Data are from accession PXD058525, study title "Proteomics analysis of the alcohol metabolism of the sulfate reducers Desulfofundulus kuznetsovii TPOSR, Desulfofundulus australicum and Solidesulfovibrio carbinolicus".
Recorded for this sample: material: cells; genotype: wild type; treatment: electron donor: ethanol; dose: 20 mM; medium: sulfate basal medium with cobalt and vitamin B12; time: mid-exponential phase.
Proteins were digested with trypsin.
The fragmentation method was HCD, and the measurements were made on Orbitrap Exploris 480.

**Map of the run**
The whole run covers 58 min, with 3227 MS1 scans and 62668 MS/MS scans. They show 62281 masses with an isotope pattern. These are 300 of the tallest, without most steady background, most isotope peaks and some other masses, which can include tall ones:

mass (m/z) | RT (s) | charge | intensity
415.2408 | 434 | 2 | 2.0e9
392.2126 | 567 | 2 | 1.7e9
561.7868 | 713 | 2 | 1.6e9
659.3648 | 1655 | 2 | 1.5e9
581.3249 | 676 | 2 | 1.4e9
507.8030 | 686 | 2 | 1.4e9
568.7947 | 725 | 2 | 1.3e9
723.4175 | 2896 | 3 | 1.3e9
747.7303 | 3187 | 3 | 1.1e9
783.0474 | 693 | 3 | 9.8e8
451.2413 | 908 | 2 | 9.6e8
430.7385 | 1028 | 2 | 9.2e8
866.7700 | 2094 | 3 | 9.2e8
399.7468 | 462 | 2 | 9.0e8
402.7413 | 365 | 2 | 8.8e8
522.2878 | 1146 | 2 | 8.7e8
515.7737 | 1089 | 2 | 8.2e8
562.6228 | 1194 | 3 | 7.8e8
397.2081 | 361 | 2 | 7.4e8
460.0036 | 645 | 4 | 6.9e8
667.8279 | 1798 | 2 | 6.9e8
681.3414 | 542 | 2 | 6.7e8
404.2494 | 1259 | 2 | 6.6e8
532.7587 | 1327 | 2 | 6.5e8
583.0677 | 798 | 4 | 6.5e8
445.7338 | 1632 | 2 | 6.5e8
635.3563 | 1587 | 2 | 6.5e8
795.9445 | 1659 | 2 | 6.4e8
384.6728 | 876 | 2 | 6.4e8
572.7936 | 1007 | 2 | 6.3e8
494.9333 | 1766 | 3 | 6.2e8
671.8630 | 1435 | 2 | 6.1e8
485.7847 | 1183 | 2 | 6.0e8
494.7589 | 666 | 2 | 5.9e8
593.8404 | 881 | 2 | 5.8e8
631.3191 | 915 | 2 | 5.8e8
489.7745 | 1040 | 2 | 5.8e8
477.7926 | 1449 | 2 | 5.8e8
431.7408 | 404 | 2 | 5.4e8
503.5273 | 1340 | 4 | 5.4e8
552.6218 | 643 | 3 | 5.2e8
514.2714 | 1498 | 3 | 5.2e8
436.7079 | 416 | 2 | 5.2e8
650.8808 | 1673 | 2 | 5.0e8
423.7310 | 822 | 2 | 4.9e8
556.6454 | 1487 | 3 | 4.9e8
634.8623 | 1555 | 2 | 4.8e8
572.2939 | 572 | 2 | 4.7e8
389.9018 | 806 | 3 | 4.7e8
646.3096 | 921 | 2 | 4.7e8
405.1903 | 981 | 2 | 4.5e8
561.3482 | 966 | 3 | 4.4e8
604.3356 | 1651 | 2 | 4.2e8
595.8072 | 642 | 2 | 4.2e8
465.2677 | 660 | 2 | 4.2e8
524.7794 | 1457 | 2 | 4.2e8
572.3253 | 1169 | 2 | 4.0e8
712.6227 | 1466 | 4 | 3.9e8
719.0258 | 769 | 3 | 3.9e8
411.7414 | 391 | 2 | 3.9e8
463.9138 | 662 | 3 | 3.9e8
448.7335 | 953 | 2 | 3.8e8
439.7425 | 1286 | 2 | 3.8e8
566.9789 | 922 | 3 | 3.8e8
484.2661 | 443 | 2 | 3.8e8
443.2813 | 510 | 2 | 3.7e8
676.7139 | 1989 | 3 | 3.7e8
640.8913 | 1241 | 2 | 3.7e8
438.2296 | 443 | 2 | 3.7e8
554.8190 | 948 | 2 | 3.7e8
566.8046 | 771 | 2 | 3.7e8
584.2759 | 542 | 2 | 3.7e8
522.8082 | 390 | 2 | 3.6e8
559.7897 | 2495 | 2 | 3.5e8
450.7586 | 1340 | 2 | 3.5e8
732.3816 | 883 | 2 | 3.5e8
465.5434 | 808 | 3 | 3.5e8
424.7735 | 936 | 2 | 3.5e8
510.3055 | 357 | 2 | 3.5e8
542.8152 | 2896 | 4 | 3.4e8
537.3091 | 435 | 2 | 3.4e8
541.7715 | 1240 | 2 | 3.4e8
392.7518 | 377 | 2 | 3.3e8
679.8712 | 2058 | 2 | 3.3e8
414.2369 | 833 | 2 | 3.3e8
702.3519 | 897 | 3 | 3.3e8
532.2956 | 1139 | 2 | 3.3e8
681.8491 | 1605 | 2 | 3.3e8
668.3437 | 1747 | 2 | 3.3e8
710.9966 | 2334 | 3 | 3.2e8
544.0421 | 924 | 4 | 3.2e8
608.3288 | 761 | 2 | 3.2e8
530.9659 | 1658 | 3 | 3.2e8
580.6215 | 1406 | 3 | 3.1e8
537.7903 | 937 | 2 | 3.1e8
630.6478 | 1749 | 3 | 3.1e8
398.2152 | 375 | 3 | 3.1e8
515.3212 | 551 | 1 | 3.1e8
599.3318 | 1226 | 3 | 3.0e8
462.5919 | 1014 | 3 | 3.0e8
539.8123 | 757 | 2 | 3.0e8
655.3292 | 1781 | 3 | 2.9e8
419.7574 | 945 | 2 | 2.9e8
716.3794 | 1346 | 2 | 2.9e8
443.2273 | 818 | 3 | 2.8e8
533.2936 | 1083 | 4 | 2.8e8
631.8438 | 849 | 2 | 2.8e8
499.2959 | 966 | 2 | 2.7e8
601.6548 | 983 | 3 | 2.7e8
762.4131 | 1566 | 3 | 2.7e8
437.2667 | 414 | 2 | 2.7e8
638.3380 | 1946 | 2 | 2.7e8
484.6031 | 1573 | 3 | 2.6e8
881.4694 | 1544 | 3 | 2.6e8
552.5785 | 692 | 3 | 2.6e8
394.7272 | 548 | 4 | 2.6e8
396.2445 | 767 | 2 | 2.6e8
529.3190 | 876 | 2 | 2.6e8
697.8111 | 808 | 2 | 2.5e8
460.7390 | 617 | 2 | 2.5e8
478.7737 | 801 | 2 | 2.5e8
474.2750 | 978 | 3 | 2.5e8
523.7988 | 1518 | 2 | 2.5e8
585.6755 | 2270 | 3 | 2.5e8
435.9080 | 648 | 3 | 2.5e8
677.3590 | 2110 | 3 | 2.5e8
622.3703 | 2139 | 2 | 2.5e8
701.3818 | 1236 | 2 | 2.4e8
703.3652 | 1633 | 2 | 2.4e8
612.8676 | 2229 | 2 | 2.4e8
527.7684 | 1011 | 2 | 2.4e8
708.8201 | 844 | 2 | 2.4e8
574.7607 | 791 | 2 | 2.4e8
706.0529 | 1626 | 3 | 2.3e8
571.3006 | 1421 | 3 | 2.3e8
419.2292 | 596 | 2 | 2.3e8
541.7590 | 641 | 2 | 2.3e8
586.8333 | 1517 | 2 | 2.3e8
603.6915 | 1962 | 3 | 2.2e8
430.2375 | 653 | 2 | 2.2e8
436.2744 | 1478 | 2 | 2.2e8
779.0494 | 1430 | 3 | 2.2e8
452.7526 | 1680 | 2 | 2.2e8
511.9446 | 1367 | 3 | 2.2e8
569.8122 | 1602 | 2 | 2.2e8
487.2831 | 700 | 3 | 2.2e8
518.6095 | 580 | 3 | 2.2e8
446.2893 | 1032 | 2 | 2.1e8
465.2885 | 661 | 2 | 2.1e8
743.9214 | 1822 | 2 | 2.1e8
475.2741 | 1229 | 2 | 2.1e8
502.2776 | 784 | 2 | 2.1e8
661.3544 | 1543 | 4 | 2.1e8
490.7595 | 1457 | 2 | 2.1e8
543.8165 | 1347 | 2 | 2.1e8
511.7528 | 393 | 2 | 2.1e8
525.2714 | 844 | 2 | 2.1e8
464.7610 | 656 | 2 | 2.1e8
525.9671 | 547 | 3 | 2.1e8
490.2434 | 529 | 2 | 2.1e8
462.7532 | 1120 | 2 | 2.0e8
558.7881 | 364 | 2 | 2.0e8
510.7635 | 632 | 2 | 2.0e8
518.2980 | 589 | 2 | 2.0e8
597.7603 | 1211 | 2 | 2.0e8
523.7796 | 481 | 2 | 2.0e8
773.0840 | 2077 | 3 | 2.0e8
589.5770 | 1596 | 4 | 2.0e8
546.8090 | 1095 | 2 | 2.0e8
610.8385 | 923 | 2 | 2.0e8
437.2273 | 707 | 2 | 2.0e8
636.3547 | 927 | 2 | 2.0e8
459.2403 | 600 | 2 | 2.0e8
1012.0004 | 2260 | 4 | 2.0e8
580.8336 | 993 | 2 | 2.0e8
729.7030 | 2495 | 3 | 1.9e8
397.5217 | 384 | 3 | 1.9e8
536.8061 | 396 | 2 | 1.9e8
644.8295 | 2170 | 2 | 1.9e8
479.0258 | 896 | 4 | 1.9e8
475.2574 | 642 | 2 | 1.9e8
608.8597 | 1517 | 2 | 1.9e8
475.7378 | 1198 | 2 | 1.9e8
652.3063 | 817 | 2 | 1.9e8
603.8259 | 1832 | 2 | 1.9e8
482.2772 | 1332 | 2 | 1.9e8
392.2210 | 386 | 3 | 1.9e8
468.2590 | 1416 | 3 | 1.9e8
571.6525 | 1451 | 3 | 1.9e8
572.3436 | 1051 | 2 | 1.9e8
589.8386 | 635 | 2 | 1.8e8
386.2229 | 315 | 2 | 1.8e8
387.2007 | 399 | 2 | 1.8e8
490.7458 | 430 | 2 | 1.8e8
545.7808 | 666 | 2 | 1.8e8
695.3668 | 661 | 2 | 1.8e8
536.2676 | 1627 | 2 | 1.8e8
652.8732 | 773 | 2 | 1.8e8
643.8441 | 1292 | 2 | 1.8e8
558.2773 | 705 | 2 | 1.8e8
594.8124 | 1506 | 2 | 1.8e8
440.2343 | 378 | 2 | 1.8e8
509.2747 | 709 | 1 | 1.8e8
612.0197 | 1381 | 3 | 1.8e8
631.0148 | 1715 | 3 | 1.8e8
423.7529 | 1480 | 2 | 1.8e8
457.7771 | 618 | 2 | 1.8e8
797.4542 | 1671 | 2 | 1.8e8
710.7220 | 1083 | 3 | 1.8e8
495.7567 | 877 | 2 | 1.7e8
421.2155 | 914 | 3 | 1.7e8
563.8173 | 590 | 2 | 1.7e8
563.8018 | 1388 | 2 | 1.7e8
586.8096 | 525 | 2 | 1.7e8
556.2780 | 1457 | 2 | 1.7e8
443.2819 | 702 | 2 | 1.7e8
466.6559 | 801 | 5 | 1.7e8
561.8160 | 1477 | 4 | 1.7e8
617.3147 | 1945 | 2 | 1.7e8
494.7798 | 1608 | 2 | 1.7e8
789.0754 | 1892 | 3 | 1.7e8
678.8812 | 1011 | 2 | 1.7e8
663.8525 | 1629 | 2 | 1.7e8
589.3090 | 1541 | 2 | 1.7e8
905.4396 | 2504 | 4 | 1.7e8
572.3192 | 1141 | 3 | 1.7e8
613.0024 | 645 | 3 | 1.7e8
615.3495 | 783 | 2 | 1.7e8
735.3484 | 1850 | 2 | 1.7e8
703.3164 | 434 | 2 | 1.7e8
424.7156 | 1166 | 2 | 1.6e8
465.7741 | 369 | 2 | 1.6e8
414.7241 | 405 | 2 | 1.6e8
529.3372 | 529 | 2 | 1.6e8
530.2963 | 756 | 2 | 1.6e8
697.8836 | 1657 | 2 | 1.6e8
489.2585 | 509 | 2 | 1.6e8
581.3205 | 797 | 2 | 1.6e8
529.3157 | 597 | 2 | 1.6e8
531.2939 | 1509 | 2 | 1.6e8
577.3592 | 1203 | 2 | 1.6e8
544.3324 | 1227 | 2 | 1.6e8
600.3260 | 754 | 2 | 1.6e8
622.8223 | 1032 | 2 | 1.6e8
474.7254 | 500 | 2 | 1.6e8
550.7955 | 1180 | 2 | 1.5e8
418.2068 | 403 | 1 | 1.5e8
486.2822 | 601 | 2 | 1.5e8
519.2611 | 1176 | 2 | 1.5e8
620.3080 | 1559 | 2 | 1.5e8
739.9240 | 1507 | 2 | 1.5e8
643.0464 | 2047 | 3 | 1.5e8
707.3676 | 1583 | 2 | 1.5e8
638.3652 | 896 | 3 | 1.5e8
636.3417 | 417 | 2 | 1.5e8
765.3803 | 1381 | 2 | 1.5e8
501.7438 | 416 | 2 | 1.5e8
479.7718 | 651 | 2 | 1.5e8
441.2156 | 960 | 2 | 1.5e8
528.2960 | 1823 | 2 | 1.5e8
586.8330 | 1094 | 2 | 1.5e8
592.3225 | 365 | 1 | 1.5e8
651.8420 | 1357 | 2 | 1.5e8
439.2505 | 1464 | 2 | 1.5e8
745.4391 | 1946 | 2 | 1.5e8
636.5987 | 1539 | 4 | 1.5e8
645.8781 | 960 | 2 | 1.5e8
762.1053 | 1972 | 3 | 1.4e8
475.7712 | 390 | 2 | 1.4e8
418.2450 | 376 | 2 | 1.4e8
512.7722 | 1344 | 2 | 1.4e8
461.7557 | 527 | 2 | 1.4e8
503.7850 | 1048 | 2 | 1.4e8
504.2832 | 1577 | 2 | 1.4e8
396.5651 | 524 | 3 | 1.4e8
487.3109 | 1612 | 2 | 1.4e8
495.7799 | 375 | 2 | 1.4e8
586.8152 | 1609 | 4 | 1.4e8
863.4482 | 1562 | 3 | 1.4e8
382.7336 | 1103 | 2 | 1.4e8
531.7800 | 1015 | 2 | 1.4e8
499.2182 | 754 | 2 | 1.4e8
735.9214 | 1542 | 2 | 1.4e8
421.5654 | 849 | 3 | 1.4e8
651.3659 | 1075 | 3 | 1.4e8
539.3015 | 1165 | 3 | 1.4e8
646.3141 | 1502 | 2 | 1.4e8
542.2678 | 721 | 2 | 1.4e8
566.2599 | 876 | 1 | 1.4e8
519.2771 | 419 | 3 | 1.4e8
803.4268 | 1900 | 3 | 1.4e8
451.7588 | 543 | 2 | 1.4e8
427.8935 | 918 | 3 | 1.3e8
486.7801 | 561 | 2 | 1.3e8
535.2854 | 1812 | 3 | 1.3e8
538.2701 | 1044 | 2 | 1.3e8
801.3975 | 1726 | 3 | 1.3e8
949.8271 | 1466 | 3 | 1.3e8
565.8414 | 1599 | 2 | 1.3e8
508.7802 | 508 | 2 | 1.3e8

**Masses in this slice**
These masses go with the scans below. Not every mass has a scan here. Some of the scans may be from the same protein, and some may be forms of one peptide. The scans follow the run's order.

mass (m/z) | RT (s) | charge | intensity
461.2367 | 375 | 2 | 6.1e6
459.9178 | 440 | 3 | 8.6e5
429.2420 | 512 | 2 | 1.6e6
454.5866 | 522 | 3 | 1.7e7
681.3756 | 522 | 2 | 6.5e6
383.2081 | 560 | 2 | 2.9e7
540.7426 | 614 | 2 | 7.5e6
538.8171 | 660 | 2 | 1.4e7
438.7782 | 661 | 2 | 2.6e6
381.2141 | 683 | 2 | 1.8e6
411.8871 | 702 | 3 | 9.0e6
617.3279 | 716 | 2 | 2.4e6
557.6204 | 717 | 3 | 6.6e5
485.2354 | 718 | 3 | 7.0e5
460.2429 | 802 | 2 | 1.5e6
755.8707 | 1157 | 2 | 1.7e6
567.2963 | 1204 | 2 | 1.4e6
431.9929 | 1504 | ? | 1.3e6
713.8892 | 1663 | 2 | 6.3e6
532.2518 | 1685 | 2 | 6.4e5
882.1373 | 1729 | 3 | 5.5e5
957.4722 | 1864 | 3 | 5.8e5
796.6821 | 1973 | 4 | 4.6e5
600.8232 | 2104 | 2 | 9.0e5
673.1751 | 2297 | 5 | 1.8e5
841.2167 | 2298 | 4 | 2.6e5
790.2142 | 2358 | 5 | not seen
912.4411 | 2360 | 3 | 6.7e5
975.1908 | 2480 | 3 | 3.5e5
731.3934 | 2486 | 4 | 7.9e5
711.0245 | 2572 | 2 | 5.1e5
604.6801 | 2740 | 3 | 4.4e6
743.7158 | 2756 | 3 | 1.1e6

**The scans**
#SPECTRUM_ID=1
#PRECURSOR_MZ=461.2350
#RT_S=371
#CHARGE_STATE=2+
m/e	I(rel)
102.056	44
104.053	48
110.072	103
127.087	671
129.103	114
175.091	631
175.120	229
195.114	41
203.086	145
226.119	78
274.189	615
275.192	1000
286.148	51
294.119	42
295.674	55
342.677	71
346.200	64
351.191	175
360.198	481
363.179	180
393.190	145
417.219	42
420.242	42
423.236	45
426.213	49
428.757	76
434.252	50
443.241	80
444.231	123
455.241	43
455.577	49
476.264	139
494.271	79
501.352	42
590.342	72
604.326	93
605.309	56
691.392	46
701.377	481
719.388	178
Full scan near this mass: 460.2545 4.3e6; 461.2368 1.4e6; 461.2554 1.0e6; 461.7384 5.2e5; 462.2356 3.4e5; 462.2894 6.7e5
Identified fragments: 175.120 (y1+ +R) | 274.189 (y2+ +V) | 476.264 (y4+ +MA) | 605.309 (y5+ +E) | 102.056 (imm. E) | 104.053 (imm. M)
Shortlist:
#1 KMGEMAVR | uncertain

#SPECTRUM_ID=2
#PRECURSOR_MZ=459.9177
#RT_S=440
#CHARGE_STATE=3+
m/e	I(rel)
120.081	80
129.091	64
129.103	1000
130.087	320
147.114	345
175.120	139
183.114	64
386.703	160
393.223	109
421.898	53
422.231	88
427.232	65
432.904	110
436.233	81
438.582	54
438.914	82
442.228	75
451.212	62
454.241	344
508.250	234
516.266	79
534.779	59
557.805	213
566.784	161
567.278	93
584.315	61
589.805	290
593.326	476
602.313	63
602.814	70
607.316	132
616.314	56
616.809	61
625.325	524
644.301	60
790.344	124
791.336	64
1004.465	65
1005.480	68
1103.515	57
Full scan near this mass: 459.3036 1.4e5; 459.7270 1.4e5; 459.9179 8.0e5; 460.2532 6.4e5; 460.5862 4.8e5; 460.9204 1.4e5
Identified fragments: 147.114 (y1+ +K) | 516.266 (y9++) | 589.805 (y10++ +F) | 625.325 (y11++ +A) | 566.784 (b10++) | 616.314 (b11++ +V) | 129.103 (y1-H2O+) | 130.087 (y1-NH3+) | 557.805 (y10-CH4SO++) | 593.326 (y11-CH4SO++) | 616.809 (y11-NH3++) | 183.114 (b2-NH3+) | 607.316 (b11-H2O++) | 438.582 (p-CH4SO+++) | 454.241 (p-NH3+++) | 120.081 (imm. F) | 438.914 (p-CH4SO+++ isotope)
Shortlist:
#1 KAFQRPM(ox)AEGVK | probable

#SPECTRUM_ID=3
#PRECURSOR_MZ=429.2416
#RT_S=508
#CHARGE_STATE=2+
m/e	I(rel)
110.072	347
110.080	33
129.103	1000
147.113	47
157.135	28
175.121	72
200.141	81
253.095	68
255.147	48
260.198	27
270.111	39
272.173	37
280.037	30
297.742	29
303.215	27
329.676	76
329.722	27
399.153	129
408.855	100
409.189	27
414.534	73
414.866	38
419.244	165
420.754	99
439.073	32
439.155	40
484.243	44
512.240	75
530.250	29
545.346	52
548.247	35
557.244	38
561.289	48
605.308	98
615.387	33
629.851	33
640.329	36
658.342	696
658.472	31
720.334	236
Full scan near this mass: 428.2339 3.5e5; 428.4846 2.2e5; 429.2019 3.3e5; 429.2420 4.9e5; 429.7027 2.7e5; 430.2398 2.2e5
Identified fragments: none made
Shortlist: unknown

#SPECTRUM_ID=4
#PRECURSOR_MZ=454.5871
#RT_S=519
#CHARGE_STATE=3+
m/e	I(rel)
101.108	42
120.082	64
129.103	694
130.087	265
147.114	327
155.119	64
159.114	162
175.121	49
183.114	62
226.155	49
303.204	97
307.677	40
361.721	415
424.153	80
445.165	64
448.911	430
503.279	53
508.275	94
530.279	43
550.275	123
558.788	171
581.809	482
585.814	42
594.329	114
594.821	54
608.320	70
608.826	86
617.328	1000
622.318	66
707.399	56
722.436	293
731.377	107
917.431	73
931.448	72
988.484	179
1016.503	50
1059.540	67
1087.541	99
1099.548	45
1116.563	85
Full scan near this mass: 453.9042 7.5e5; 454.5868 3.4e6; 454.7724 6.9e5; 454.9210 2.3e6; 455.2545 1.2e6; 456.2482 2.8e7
Against scan 2, the neutral mass is about 15.99 Da lighter. The peaks in common include scan 2's y1+. Shifted by that mass, divided by the ion's charge: that scan's b10++ to 558.788, b11++ to 608.320, y9++ to 508.275, y10++ to 581.809, y11++ to 617.328.
Identified fragments: 147.114 (y1+ +K) | 303.204 (y3+ +GV) | 503.279 (y5+ +AE) | 731.377 (y7+ +PM) | 508.275 (y9++ +QR) | 581.809 (y10++ +F) | 617.328 (y11++ +A) | 1059.540 (b9+) | 530.279 (b9++) | 1116.563 (b10+ +G) | 558.788 (b10++) | 608.320 (b11++ +V) | 129.103 (y1-H2O+) | 130.087 (y1-NH3+) | 183.114 (b2-NH3+) | 307.677 (b5-NH3++) | 1099.548 (b10-NH3+) | 550.275 (b10-NH3++) | 101.108 (a1+) | 448.911 (p-NH3+++) | 120.082 (imm. F) | 608.826 (b11++ isotope)
Shortlist:
#1 KAFQRPMAEGVK | secure

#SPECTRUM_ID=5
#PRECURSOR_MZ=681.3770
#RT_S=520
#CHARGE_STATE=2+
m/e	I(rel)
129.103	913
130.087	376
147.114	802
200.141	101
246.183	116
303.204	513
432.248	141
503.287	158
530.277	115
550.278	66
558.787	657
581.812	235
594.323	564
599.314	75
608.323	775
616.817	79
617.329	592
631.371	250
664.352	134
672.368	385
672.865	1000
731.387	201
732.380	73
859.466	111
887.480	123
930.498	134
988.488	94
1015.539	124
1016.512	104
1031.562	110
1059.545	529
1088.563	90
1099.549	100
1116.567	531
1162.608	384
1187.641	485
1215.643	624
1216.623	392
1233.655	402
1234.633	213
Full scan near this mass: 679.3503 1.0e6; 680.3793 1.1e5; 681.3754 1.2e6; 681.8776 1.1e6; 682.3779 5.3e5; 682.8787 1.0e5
Same neutral mass as scan 4, at another charge and at about the same time. Shared peaks include that scan's b10++, b11++, y1+, y3+, y5+, y7+, y10++ and y11++.
Identified fragments: 147.114 (y1+ +K) | 246.183 (y2+ +V) | 303.204 (y3+ +G) | 432.248 (y4+ +E) | 503.287 (y5+ +A) | 731.387 (y7+ +PM) | 887.480 (y8+ +R) | 1015.539 (y9+ +Q) | 1162.608 (y10+ +F) | 581.812 (y10++) | 1233.655 (y11+ +A) | 617.329 (y11++) | 200.141 (b2+ +KA) | 631.371 (b5+ +FQR) | 859.466 (b7+ +PM) | 930.498 (b8+ +A) | 1059.545 (b9+ +E) | 530.277 (b9++) | 1116.567 (b10+ +G) | 558.787 (b10++) | 1215.643 (b11+ +V) | 608.323 (b11++) | 129.103 (y1-H2O+) | 130.087 (y1-NH3+) | 1216.623 (y11-NH3+) | 1099.549 (b10-NH3+) | 550.278 (b10-NH3++) | 599.314 (b11-H2O++) | 1187.641 (a11+) | 672.368 (p-H2O++) | 672.865 (p-NH3++)
Shortlist:
#1 KAFQRPMAEGVK | secure

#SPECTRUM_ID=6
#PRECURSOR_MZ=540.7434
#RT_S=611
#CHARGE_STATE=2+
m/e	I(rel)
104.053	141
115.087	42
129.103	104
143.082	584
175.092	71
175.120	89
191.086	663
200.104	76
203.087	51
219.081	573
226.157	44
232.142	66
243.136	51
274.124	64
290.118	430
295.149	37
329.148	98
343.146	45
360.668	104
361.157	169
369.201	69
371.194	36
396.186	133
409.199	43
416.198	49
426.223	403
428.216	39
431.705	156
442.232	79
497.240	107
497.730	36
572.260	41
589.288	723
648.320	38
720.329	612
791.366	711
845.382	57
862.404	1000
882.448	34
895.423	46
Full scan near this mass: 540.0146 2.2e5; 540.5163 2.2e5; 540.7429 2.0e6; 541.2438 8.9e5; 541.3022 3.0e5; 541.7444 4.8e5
Identified fragments: 175.120 (y1+ +R) | 232.142 (y2+ +G) | 369.201 (y3+ +H) | 426.223 (y4+ +G) | 589.288 (y5+ +Y) | 295.149 (y5++) | 720.329 (y6+ +M) | 360.668 (y6++) | 791.366 (y7+ +A) | 396.186 (y7++) | 862.404 (y8+ +A) | 431.705 (y8++) | 219.081 (b2+ +SM) | 290.118 (b3+ +A) | 361.157 (b4+ +A) | 409.199 (y4-NH3+) | 572.260 (y5-NH3+) | 845.382 (y8-NH3+) | 343.146 (b4-H2O+) | 191.086 (a2+) | 115.087 (int. AA-CO) | 143.082 (int. AA) | 175.092 (int. MA-CO) | 203.087 (int. MA) | 274.124 (int. MAA) | 104.053 (imm. M)
Shortlist:
#1 SMAAMYGHGR | secure

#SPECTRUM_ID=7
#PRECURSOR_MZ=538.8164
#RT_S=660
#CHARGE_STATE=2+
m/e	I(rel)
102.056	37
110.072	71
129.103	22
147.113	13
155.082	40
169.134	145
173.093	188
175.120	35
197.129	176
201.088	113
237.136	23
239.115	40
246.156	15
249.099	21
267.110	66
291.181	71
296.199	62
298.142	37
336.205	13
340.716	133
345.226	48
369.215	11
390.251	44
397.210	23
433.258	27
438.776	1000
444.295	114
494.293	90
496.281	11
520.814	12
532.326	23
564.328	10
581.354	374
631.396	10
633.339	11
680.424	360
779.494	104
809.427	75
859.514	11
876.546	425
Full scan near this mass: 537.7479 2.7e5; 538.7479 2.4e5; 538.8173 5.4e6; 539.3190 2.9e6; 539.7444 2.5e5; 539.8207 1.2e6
Identified fragments: 175.120 (y1+ +R) | 246.156 (y2+ +A) | 345.226 (y3+ +V) | 444.295 (y4+ +V) | 581.354 (y5+ +H) | 291.181 (y5++) | 680.424 (y6+ +V) | 340.716 (y6++) | 779.494 (y7+ +V) | 390.251 (y7++) | 876.546 (y8+ +P) | 438.776 (y8++) | 201.088 (b2+ +AE) | 298.142 (b3+ +P) | 397.210 (b4+ +V) | 496.281 (b5+ +V) | 633.339 (b6+ +H) | 564.328 (y5-NH3+) | 859.514 (y8-NH3+) | 494.293 (y9-H2O++) | 173.093 (a2+) | 369.215 (a4+) | 169.134 (int. PV-CO) | 197.129 (int. PV) | 237.136 (int. VH) | 296.199 (int. PVV) | 336.205 (int. VVH) | 433.258 (int. PVVH) | 532.326 (int. PVVHV) | 631.396 (int. PVVHVV) | 102.056 (imm. E) | 110.072 (imm. H)
Shortlist:
#1 AEPVVHVVAR | secure

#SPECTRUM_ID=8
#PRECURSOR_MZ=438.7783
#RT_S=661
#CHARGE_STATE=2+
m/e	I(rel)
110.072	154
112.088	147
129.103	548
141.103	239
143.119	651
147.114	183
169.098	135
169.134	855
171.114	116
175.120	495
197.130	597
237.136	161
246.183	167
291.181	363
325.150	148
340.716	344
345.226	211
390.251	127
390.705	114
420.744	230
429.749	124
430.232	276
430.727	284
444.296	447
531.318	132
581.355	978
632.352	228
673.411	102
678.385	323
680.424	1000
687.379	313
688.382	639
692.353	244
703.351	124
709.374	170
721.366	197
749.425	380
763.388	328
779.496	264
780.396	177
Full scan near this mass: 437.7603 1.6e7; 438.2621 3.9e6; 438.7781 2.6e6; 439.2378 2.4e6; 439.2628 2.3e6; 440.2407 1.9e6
Compared with scan 7, the neutral mass is about 200.08 Da lighter. The two peak together, so the shorter may have broken off the longer in the ion source. The peaks in common include scan 7's y3+, y4+, y5+, y5++, y6+, y6++, y7+ and y7++. Shifted by that mass: that scan's b4+ to 197.130 (b2+ here).
Identified fragments: 175.120 (y1+ +R) | 345.226 (y3+ +VA) | 444.296 (y4+ +V) | 581.355 (y5+ +H) | 291.181 (y5++) | 680.424 (y6+ +V) | 340.716 (y6++) | 779.496 (y7+ +V) | 390.251 (y7++) | 197.130 (b2+ +PV) | 169.134 (a2+) | 143.119 (int. VA-CO) | 171.114 (int. VA) | 237.136 (int. VH) | 110.072 (imm. H) | 112.088 (imm. R-NH3)
Shortlist:
#1 PVVHVVAR | secure

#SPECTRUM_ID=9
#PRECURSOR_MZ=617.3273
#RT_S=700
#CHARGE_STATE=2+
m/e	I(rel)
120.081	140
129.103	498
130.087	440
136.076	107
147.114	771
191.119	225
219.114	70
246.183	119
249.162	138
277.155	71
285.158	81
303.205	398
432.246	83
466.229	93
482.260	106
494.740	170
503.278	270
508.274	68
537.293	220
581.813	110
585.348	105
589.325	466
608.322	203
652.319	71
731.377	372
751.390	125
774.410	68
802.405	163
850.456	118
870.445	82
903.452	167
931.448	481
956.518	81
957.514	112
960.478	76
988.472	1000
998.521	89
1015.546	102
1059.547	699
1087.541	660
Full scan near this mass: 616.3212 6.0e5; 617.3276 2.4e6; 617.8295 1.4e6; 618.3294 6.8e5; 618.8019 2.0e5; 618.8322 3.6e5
Relative to scan 5, this peptide measures about 128.10 Da lighter. Recurring here: that scan's y1+, y2+, y3+, y4+, y9+ and y10++. Shifted by that mass, divided by the ion's charge: scan 5's b5+ to 503.278 (b4+ here), b7+ to 731.377 (b6+ here), b8+ to 802.405 (b7+ here), b9+ to 931.448 (b8+ here), b9++ to 466.229 (b8++ here).
Identified fragments: 147.114 (y1+ +K) | 246.183 (y2+ +V) | 303.205 (y3+ +G) | 432.246 (y4+ +E) | 1015.546 (y9+) | 508.274 (y9++) | 581.813 (y10++ +F) | 219.114 (b2+ +AF) | 503.278 (b4+ +QR) | 731.377 (b6+ +PM) | 802.405 (b7+ +A) | 931.448 (b8+ +E) | 466.229 (b8++) | 988.472 (b9+ +G) | 494.740 (b9++) | 1087.541 (b10+ +V) | 129.103 (y1-H2O+) | 130.087 (y1-NH3+) | 870.445 (y8-NH3+) | 998.521 (y9-NH3+) | 191.119 (a2+) | 774.410 (a7+) | 903.452 (a8+) | 960.478 (a9+) | 1059.547 (a10+) | 608.322 (p-H2O++) | 120.081 (imm. F)
Shortlist:
#1 AFQRPMAEGVK | secure

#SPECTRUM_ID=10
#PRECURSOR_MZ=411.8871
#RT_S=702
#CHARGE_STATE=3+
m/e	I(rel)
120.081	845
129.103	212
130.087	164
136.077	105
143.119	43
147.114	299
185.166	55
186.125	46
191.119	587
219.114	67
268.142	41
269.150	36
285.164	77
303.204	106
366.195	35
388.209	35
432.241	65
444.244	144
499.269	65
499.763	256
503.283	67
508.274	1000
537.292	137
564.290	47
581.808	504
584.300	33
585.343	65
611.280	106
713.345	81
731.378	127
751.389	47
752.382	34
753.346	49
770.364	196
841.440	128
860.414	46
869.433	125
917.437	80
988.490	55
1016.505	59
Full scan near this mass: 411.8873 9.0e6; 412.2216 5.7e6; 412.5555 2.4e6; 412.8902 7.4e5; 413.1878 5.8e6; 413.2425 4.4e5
The same neutral mass as scan 9, at another charge and at about the same time. Shared peaks include scan 9's b2+, y1+, y3+, y9++ and y10++.
Identified fragments: 147.114 (y1+ +K) | 303.204 (y3+ +GV) | 503.283 (y5+ +AE) | 366.195 (y7++ +PM) | 444.244 (y8++ +R) | 508.274 (y9++ +Q) | 581.808 (y10++ +F) | 388.209 (y10+++) | 219.114 (b2+ +AF) | 129.103 (y1-H2O+) | 130.087 (y1-NH3+) | 499.269 (y9-H2O++) | 499.763 (y9-NH3++) | 191.119 (a2+) | 120.081 (imm. F)
Shortlist:
#1 AFQRPMAEGVK | secure

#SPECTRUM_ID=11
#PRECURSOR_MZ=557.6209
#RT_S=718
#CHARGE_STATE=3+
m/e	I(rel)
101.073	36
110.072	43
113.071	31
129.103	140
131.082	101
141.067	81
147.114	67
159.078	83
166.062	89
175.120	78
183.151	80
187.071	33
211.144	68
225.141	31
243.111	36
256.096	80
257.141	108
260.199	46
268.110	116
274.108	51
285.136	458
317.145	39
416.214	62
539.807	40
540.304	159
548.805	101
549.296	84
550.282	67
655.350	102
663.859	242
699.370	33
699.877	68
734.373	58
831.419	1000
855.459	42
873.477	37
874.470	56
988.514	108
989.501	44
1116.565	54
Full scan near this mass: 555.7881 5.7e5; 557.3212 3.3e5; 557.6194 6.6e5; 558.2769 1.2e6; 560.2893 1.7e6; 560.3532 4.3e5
Identified fragments: none made
Shortlist: not identified

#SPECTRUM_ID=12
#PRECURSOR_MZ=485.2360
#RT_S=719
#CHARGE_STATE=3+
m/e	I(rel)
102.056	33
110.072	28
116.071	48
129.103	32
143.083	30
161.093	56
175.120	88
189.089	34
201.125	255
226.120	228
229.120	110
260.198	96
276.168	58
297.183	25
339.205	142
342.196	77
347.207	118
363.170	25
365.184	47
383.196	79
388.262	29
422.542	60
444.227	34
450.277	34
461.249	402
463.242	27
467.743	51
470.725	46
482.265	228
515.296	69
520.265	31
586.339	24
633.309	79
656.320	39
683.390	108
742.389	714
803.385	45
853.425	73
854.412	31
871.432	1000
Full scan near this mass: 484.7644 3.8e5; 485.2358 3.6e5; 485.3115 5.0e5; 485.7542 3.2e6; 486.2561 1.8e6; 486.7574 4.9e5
Identified fragments: 175.120 (y1+ +R) | 656.320 (y6+) | 803.385 (y7+ +F) | 470.725 (y8++ +H) | 520.265 (y9++ +V) | 633.309 (y11++ +PE) | 422.542 (y11+++) | 189.089 (b2+ +ST) | 161.093 (a2+) | 102.056 (imm. E) | 110.072 (imm. H)
Shortlist:
#1 STPEVHFDAASHR | probable

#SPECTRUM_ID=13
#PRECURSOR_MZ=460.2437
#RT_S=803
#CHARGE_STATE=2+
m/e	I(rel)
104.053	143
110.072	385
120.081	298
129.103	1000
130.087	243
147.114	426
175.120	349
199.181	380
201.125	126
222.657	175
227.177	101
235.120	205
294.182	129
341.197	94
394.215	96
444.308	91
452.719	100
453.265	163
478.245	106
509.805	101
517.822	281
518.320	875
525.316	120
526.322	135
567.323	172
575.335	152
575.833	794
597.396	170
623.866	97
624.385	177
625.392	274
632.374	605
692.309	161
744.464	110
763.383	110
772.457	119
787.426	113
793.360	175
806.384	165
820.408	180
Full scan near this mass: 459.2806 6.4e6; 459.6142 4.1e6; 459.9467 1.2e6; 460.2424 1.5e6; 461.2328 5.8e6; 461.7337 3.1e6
Identified fragments: none made
Shortlist: no peptide assigned

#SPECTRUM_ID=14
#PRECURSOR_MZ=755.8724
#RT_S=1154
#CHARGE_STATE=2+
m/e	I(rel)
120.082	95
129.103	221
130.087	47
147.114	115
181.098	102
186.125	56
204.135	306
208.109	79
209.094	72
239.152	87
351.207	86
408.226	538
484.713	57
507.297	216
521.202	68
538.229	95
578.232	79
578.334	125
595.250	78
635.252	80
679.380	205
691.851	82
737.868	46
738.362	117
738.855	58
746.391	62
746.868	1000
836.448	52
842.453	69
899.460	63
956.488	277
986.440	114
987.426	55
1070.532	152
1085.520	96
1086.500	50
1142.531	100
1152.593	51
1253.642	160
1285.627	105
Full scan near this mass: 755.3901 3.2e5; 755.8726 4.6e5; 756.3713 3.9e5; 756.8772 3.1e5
Identified fragments: 147.114 (y1+ +K) | 204.135 (y2+ +G) | 351.207 (y3+ +F) | 408.226 (y4+ +G) | 507.297 (y5+ +V) | 578.334 (y6+ +A) | 679.380 (y7+ +T) | 842.453 (y8+ +Y) | 899.460 (y9+ +G) | 956.488 (y10+ +G) | 1070.532 (y11+ +N) | 1285.627 (y13+ +TN) | 691.851 (y14++ +P) | 129.103 (y1-H2O+) | 130.087 (y1-NH3+) | 186.125 (y2-H2O+) | 208.109 (b2-H2O+) | 209.094 (b2-NH3+) | 538.229 (b5-NH3+) | 595.250 (b6-NH3+) | 986.440 (b10-H2O+) | 987.426 (b10-NH3+) | 1085.520 (b11-H2O+) | 1086.500 (b11-NH3+) | 1142.531 (b12-H2O+) | 746.868 (p-H2O++) | 120.082 (imm. F)
Shortlist:
#1 QPTNNGGYTAVGFGK | secure

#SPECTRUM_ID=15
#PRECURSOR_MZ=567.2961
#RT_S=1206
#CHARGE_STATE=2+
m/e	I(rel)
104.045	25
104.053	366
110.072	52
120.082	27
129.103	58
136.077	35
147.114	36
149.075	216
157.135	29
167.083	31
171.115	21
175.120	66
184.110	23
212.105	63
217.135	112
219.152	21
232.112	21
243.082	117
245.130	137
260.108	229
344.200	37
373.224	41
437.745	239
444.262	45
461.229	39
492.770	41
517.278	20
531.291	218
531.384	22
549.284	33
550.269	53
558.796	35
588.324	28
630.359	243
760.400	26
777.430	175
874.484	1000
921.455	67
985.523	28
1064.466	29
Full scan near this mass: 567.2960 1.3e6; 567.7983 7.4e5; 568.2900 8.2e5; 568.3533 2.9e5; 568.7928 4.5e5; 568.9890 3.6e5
Identified fragments: 175.120 (y1+ +R) | 373.224 (y3+ +PT) | 444.262 (y4+ +A) | 531.291 (y5+ +S) | 630.359 (y6+ +V) | 777.430 (y7+ +F) | 874.484 (y8+ +P) | 437.745 (y8++) | 260.108 (b2+ +MQ) | 760.400 (y7-NH3+) | 985.523 (y9-NH3+) | 492.770 (y9-H2O++) | 243.082 (b2-NH3+) | 232.112 (a2+) | 217.135 (int. PF-CO) | 245.130 (int. PF) | 344.200 (int. PFV) | 104.053 (imm. M) | 120.082 (imm. F)
Shortlist:
#1 MQPFVSAPTR | secure

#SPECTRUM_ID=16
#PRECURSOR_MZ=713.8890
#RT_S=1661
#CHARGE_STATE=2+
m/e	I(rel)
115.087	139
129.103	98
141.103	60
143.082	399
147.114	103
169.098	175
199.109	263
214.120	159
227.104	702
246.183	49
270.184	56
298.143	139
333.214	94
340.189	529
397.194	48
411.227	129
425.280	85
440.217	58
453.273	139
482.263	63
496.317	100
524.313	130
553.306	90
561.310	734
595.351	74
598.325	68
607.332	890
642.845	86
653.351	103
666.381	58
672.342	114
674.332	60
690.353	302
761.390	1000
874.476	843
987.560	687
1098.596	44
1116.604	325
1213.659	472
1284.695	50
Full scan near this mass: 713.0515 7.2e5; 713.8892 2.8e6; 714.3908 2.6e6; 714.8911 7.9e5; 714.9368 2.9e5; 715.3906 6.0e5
Identified fragments: 147.114 (y1+ +K) | 246.183 (y2+ +V) | 333.214 (y3+ +S) | 561.310 (y5+ +PM) | 690.353 (y6+ +E) | 761.390 (y7+ +A) | 874.476 (y8+ +L) | 987.560 (y9+ +L) | 1116.604 (y10+ +E) | 1213.659 (y11+ +P) | 607.332 (y11++) | 1284.695 (y12+ +A) | 642.845 (y12++) | 143.082 (b2+ +AA) | 214.120 (b3+ +A) | 440.217 (b5+ +PE) | 553.306 (b6+ +L) | 666.381 (b7+ +L) | 129.103 (y1-H2O+) | 672.342 (y6-H2O+) | 1098.596 (y10-H2O+) | 598.325 (y11-H2O++) | 115.087 (a2+) | 141.103 (int. AP-CO) | 169.098 (int. AP) | 199.109 (int. PE-CO) | 227.104 (int. PE) | 298.143 (int. APE) | 340.189 (int. PEL) | 411.227 (int. APEL) | 453.273 (int. PELL) | 524.313 (int. PELLA) | 653.351 (int. PELLAE)
Shortlist:
#1 AAAPELLAEPMSVK | secure

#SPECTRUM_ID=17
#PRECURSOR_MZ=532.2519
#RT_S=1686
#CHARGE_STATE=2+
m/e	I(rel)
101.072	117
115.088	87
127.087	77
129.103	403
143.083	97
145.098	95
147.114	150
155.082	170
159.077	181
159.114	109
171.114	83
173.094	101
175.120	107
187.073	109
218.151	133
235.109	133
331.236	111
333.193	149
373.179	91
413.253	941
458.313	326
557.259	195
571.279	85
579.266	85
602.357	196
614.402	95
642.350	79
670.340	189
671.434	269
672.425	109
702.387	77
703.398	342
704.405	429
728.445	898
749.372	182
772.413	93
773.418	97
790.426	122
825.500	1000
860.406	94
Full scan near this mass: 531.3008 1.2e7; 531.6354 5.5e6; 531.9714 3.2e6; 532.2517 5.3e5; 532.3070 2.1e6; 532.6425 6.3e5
Identified fragments: 147.114 (y1+ +K) | 333.193 (y2+ +W) | 579.266 (y4+ +MD) | 749.372 (y6+ +GL) | 187.073 (b2+ +DA) | 129.103 (y1-H2O+) | 860.406 (y7-NH3+) | 159.077 (a2+) | 101.072 (imm. Q)
Shortlist:
#1 DAQGLMDWK | probable

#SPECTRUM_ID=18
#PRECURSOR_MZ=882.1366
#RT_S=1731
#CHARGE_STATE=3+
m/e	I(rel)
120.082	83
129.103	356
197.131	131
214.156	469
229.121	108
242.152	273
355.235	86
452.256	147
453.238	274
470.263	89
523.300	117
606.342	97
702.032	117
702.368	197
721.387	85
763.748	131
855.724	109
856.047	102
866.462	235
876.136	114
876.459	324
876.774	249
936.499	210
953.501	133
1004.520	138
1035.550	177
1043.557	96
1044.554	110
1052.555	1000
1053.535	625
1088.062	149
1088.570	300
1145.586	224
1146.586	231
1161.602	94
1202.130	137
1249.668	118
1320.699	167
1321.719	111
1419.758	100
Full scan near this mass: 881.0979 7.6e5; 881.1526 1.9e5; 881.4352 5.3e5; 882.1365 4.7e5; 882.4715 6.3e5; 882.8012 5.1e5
Identified fragments: 606.342 (y6+) | 721.387 (y7+ +D) | 936.499 (y9+ +SK) | 1035.550 (y10+ +V) | 1249.668 (y12+ +DV) | 1320.699 (y13+ +A) | 1419.758 (y14+ +V) | 866.462 (y17++ +PSQ) | 953.501 (y19++ +SS) | 1052.555 (y21++ +PT) | 1088.062 (y22++ +A) | 1145.586 (y23++ +D) | 1202.130 (y24++ +L) | 242.152 (b2+ +QI) | 355.235 (b3+ +L) | 470.263 (b4+ +D) | 129.103 (y1-H2O+) | 1043.557 (y21-H2O++) | 452.256 (b4-H2O+) | 453.238 (b4-NH3+) | 1161.602 (b23-H2O++) | 214.156 (a2+) | 876.136 (p-H2O+++) | 876.459 (p-NH3+++) | 229.121 (int. LD) | 1088.570 (y22++ isotope)
Shortlist:
#1 QILDAPTSSPSQVADVVSKDTSLSAK | secure

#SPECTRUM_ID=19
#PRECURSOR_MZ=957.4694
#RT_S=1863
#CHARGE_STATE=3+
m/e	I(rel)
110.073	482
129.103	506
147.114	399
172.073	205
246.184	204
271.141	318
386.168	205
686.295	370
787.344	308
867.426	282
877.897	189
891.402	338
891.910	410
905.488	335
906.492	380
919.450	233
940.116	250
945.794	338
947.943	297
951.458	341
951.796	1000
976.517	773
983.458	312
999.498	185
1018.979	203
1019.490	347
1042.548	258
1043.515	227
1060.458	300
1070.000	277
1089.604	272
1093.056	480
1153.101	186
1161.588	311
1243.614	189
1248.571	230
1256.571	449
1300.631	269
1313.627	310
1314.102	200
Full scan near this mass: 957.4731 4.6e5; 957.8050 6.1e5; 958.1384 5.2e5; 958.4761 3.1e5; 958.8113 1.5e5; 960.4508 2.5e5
Identified fragments: 147.114 (y1+ +K) | 246.184 (y2+ +V) | 905.488 (y9+) | 976.517 (y10+ +A) | 1089.604 (y11+ +L) | 1093.056 (y22++) | 1161.588 (y23++ +H) | 1300.631 (y25++ +DY) | 867.426 (y25+++) | 919.450 (y27+++ +GV) | 172.073 (b2+ +NG) | 271.141 (b3+ +V) | 386.168 (b4+ +D) | 686.295 (b6+ +YH) | 787.344 (b7+ +T) | 891.402 (b17++) | 947.943 (b18++ +L) | 983.458 (b19++ +A) | 1018.979 (b20++ +A) | 1256.571 (b25++) | 129.103 (y1-H2O+) | 951.458 (p-H2O+++) | 951.796 (p-NH3+++) | 110.073 (imm. H) | 891.910 (b17++ isotope) | 906.492 (y9+ isotope) | 1019.490 (b20++ isotope)
Shortlist:
#1 NGVDYHTSADLTGQANHLAATMGADIVK | probable

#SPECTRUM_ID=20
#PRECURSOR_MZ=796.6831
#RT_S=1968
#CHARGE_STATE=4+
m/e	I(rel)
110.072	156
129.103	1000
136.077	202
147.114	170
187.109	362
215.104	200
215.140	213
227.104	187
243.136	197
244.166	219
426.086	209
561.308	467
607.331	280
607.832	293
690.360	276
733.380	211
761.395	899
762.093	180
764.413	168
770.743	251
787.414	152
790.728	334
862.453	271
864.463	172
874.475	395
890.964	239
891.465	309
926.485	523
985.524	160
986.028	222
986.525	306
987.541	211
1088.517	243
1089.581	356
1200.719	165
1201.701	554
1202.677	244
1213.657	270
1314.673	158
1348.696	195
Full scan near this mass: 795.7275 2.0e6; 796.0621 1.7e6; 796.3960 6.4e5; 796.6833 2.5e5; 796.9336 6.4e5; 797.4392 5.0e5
Relative to scan 16, the neutral mass is about 1756.94 Da heavier. The peaks in common include scan 16's y1+, y5+, y6+, y7+, y8+, y11+ and y11++.
Identified fragments: 147.114 (y1+ +K) | 561.308 (y5+) | 690.360 (y6+ +E) | 761.395 (y7+ +A) | 874.475 (y8+ +L) | 1213.657 (y11+ +PEL) | 607.331 (y11++) | 243.136 (b2+ +EL) | 986.028 (b19++) | 770.743 (b22+++ +PEL) | 129.103 (y1-H2O+) | 733.380 (b14-NH3++) | 215.140 (a2+) | 110.072 (imm. H) | 607.832 (y11++ isotope) | 986.525 (b19++ isotope)
Shortlist:
#1 ELLAAHLDTPHLNGFKAAAPELLAEPMSVK | probable

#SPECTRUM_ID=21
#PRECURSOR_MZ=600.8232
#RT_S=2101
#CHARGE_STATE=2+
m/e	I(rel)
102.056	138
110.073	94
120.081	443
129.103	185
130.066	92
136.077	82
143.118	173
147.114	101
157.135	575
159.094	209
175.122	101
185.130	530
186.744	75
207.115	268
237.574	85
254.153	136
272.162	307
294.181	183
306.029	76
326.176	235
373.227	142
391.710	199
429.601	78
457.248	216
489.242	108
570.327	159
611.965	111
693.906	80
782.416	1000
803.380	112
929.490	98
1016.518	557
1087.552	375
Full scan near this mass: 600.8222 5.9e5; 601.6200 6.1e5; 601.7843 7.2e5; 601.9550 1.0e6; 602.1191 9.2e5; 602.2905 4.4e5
Identified fragments: 147.114 (y1+ +K) | 294.181 (y2+ +F) | 457.248 (y3+ +Y) | 570.327 (y4+ +I) | 782.416 (y6+ +PD) | 391.710 (y6++) | 929.490 (y7+ +F) | 1016.518 (y8+ +S) | 1087.552 (y9+ +A) | 185.130 (b2+ +LA) | 272.162 (b3+ +S) | 129.103 (y1-H2O+) | 254.153 (b3-H2O+) | 157.135 (a2+) | 326.176 (int. PDI) | 489.242 (int. PDIY) | 120.081 (imm. F) | 136.077 (imm. Y)
Shortlist:
#1 LASFPDIYFK | secure

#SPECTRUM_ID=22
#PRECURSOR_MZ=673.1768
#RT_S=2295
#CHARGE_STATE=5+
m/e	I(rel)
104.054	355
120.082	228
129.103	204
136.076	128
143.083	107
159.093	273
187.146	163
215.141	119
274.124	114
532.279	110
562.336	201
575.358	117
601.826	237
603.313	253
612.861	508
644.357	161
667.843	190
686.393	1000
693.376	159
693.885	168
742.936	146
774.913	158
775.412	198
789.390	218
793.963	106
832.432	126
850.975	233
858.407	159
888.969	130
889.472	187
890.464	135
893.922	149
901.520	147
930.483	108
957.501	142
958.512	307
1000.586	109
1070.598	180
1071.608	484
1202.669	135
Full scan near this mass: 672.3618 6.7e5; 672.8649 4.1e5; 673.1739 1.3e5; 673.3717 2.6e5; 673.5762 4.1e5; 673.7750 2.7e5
Identified fragments: 562.336 (y10++) | 612.861 (y11++ +T) | 686.393 (y12++ +F) | 742.936 (y13++ +I) | 850.975 (y15++ +DT) | 215.141 (b2+ +TI) | 693.376 (b13++) | 774.913 (b14++ +Y) | 888.969 (b16++ +LD) | 889.472 (b8-NH3+) | 930.483 (b17-H2O++) | 187.146 (a2+) | 120.082 (imm. F) | 136.076 (imm. Y) | 775.412 (b14++ isotope)
Shortlist:
#1 TIPKESLHLPGPDYLDTIFTATDRPVPVIR | probable

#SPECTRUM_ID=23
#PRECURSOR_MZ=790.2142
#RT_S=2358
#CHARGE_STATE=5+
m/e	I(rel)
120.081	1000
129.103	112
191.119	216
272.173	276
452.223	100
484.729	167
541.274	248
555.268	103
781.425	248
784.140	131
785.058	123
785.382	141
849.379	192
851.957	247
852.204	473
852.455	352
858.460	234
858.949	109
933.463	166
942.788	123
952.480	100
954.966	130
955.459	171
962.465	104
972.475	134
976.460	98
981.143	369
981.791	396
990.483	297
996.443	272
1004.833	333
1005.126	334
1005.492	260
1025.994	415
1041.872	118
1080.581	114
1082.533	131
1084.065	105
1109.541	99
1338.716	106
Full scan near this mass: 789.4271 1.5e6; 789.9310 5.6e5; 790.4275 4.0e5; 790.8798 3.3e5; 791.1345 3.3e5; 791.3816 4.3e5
Identified fragments: none made
Shortlist: unknown

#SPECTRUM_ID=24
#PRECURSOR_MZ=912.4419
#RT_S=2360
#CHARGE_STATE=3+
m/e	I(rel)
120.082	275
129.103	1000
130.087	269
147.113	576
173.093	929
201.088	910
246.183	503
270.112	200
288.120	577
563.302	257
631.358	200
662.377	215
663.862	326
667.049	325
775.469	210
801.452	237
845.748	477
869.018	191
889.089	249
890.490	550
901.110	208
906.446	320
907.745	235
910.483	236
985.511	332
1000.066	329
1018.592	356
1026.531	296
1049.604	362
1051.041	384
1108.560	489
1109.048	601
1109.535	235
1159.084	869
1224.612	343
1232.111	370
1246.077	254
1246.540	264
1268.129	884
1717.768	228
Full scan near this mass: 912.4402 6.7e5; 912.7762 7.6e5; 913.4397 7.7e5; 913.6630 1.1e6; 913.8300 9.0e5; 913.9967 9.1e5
Identified fragments: 147.113 (y1+ +K) | 246.183 (y2+ +V) | 563.302 (y5+ +TSE) | 662.377 (y6+ +V) | 775.469 (y7+ +I) | 890.490 (y8+ +D) | 1018.592 (y9+ +K) | 631.358 (y12++ +GSV) | 985.511 (y17++) | 1051.041 (y18++ +M) | 1108.560 (y19++ +D) | 1159.084 (y20++ +T) | 1224.612 (y21++ +M) | 1268.129 (y22++ +S) | 845.748 (y22+++) | 201.088 (b2+ +AE) | 288.120 (b3+ +S) | 129.103 (y1-H2O+) | 130.087 (y1-NH3+) | 270.112 (b3-H2O+) | 173.093 (a2+) | 906.446 (p-H2O+++) | 120.082 (imm. F)
Shortlist:
#1 AESMTDMFFREEGSVKDIVTSEVK | secure

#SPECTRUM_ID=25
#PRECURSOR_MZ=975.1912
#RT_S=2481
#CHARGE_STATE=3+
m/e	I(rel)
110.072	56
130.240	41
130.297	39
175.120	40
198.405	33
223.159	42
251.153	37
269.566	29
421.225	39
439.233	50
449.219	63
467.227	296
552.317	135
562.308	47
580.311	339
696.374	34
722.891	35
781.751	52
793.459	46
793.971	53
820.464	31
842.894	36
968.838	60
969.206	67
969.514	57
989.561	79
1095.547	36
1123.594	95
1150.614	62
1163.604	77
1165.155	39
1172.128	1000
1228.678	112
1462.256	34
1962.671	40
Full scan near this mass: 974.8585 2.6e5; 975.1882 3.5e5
Identified fragments: 175.120 (y1+ +R) | 793.459 (y14++) | 1123.594 (y20++) | 1172.128 (y21++ +P) | 1228.678 (y22++ +L) | 467.227 (b4+) | 580.311 (b5+ +L) | 1163.604 (y21-NH3++) | 449.219 (b4-H2O+) | 439.233 (a4+) | 552.317 (a5+) | 251.153 (int. LH) | 110.072 (imm. H)
Shortlist:
#1 ESLHLPGPDYLDTIFTATDRPVPVIR isolated at M+1 | uncertain

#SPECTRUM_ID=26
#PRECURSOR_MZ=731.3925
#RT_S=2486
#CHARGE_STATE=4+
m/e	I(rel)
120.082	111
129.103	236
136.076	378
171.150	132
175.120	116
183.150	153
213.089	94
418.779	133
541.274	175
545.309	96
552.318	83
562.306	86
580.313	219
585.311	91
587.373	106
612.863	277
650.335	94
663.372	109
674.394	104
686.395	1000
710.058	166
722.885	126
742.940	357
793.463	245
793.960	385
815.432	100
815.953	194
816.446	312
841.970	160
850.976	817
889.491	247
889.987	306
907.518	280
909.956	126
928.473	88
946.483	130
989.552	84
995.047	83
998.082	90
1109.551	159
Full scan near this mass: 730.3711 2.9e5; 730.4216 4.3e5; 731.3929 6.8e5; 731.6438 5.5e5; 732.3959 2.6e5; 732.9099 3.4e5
Against scan 22, this peptide measures about 439.31 Da lighter. The peaks in common include that scan's y11++, y12++, y13++ and y15++.
Identified fragments: 175.120 (y1+ +R) | 418.779 (y7++) | 612.863 (y11++) | 686.395 (y12++ +F) | 742.940 (y13++ +I) | 793.463 (y14++ +T) | 850.976 (y15++ +D) | 907.518 (y16++ +L) | 580.313 (b5+) | 841.970 (y15-H2O++) | 562.306 (b5-H2O+) | 552.318 (a5+) | 213.089 (int. PD) | 120.082 (imm. F) | 136.076 (imm. Y) | 793.960 (y14++ isotope)
Shortlist:
#1 ESLHLPGPDYLDTIFTATDRPVPVIR | probable

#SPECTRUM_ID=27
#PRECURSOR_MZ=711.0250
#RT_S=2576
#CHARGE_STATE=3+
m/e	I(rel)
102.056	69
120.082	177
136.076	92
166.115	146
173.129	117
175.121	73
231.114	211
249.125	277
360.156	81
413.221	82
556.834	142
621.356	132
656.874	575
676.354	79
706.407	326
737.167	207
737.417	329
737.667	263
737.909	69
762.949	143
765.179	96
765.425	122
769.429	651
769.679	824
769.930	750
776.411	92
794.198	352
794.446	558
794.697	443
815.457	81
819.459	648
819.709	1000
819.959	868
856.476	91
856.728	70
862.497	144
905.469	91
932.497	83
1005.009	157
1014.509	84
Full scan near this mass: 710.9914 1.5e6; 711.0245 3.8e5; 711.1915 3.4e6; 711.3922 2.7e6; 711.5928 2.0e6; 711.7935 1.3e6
Identified fragments: none made
Shortlist: unidentified

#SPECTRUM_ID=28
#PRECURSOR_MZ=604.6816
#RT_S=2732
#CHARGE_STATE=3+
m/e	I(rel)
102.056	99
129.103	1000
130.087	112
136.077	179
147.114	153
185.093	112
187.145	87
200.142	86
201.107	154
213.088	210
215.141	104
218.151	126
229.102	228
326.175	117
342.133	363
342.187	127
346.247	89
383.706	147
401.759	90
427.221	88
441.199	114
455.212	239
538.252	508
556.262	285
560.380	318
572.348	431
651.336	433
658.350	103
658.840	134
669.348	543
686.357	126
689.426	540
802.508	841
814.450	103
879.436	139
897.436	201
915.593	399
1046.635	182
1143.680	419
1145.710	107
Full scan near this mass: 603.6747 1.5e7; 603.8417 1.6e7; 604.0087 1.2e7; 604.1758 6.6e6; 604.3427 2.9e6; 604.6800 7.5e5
Identified fragments: 147.114 (y1+ +K) | 218.151 (y2+ +A) | 689.426 (y6+) | 802.508 (y7+ +L) | 401.759 (y7++) | 915.593 (y8+ +L) | 213.088 (b2+ +DP) | 441.199 (b4+ +DI) | 897.436 (b8+) | 129.103 (y1-H2O+) | 130.087 (y1-NH3+) | 200.142 (y2-H2O+) | 879.436 (b8-H2O+) | 185.093 (a2+) | 326.175 (int. PDI) | 427.221 (int. PDIT) | 102.056 (imm. E)
Shortlist:
#1 DPDITVQQLLTEKIAK | probable

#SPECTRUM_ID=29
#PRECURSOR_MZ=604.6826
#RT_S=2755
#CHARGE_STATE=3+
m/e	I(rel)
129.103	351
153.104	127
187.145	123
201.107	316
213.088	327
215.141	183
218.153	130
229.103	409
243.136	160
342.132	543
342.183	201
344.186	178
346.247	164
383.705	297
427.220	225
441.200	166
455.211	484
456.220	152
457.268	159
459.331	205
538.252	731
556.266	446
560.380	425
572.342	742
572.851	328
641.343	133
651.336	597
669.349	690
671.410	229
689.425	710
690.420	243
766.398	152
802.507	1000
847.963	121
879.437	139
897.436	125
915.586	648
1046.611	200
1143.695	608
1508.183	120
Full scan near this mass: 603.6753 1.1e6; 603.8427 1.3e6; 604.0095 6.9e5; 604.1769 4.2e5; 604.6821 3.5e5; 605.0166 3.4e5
The same precursor as scan 28 and at about the same time. Shared peaks include that scan's b2+, b4+, b8+, y2+, y6+, y7+ and y8+.
Identified fragments: 218.153 (y2+ +AK) | 459.331 (y4+ +KI) | 689.425 (y6+ +TE) | 802.507 (y7+ +L) | 915.586 (y8+ +L) | 213.088 (b2+ +DP) | 441.200 (b4+ +DI) | 897.436 (b8+) | 129.103 (y1-H2O+) | 671.410 (y6-H2O+) | 427.220 (int. PDIT) | 457.268 (int. LLTE)
Shortlist:
#1 DPDITVQQLLTEKIAK | probable

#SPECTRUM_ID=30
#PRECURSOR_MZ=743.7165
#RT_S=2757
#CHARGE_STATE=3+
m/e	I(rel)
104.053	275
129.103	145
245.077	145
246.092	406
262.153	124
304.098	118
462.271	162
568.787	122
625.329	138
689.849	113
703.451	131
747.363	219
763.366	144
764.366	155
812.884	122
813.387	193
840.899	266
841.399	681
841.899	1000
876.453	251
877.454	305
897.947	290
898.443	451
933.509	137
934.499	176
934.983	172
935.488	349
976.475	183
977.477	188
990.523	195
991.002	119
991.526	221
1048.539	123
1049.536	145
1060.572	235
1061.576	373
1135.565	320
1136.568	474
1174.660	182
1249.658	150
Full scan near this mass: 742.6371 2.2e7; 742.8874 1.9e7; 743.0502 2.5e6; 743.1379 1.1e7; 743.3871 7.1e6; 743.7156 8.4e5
Identified fragments: none made
Shortlist: unknown

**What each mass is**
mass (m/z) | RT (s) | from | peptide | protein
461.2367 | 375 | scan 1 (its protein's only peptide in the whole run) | KMGEMAVR (uncertain) | Biotin carboxylase (A0A1M6GLE0), if the peptide is right (rests on one peptide)
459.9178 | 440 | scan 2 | KAFQRPM(ox)AEGVK | fructose-bisphosphate aldolase (A0A4P6HJS8)
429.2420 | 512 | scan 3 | unassigned | -
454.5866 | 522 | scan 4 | KAFQRPMAEGVK | fructose-bisphosphate aldolase (A0A4P6HJS8)
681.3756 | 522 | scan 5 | KAFQRPMAEGVK | fructose-bisphosphate aldolase (A0A4P6HJS8)
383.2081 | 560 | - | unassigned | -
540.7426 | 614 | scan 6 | SMAAMYGHGR | fructose-bisphosphate aldolase (A0A4P6HJS8)
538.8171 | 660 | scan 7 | AEPVVHVVAR | Antibiotic biosynthesis monooxygenase (A0A4P6HHV5)
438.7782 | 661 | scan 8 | PVVHVVAR | Antibiotic biosynthesis monooxygenase (A0A4P6HHV5)
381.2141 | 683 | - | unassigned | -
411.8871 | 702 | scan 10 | AFQRPMAEGVK | fructose-bisphosphate aldolase (A0A4P6HJS8)
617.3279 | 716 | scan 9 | AFQRPMAEGVK | fructose-bisphosphate aldolase (A0A4P6HJS8)
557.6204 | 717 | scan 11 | unassigned | -
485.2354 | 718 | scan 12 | STPEVHFDAASHR | SiaC family regulatory phosphoprotein domain-containing protein (A0A4P6I060)
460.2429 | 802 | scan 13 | unassigned | -
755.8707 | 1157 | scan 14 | QPTNNGGYTAVGFGK | fructose-bisphosphate aldolase (A0A4P6HJS8)
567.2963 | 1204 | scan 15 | MQPFVSAPTR | SiaC family regulatory phosphoprotein domain-containing protein (A0A4P6I060)
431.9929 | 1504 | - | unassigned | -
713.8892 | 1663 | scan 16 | AAAPELLAEPMSVK | Antibiotic biosynthesis monooxygenase (A0A4P6HHV5)
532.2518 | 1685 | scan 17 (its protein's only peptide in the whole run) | DAQGLMDWK | Nucleotidyltransferase family protein (A0A4P6HGF6) (rests on one peptide)
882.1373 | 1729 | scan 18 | QILDAPTSSPSQVADVVSKDTSLSAK | Phosphohydrolase (A0A4P6I4X0)
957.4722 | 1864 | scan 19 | NGVDYHTSADLTGQANHLAATMGADIVK | fructose-bisphosphate aldolase (A0A4P6HJS8)
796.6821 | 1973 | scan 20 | ELLAAHLDTPHLNGFKAAAPELLAEPMSVK | Antibiotic biosynthesis monooxygenase (A0A4P6HHV5)
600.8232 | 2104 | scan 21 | LASFPDIYFK | Phosphohydrolase (A0A4P6I4X0)
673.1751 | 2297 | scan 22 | TIPKESLHLPGPDYLDTIFTATDRPVPVIR | fructose-bisphosphate aldolase (A0A4P6HJS8)
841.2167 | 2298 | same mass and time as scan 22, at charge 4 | TIPKESLHLPGPDYLDTIFTATDRPVPVIR | fructose-bisphosphate aldolase (A0A4P6HJS8)
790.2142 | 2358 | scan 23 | unassigned | -
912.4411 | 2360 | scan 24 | AESMTDMFFREEGSVKDIVTSEVK | Phosphohydrolase (A0A4P6I4X0)
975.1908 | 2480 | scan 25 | ESLHLPGPDYLDTIFTATDRPVPVIR isolated at M+1 (uncertain) | fructose-bisphosphate aldolase (A0A4P6HJS8), if the peptide is right
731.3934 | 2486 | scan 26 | ESLHLPGPDYLDTIFTATDRPVPVIR | fructose-bisphosphate aldolase (A0A4P6HJS8)
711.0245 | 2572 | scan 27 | unassigned | -
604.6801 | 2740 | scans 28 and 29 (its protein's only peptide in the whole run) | DPDITVQQLLTEKIAK | tsf (rests on one peptide)
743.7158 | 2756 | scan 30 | unassigned | -

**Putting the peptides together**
- Scans 2, 4, 5, 6, 9, 10, 14, 19, 22 and 26: 7 peptides of fructose-bisphosphate aldolase (C3Y92_01955, A0A4P6HJS8, Solidesulfovibrio carbinolicus). These scans cover residues 23-62, 211-238, 241-255 and 322-333 of its 350 residues. Scan 25 may belong here too.
- Scans 7, 8, 16 and 20: 4 peptides of Antibiotic biosynthesis monooxygenase (C3Y92_04855, A0A4P6HHV5, Solidesulfovibrio carbinolicus). These scans cover residues 2-11 and 64-93 of its 101 residues.
- Scans 12 and 15: 2 peptides of SiaC family regulatory phosphoprotein domain-containing protein (C3Y92_07500, A0A4P6I060, Solidesulfovibrio carbinolicus). These scans cover residues 1-23 of its 126 residues.
- Scans 18, 21 and 24: 3 peptides of Phosphohydrolase (C3Y92_18185, A0A4P6I4X0, Solidesulfovibrio carbinolicus). These scans cover residues 123-156 and 159-184 of its 416 residues.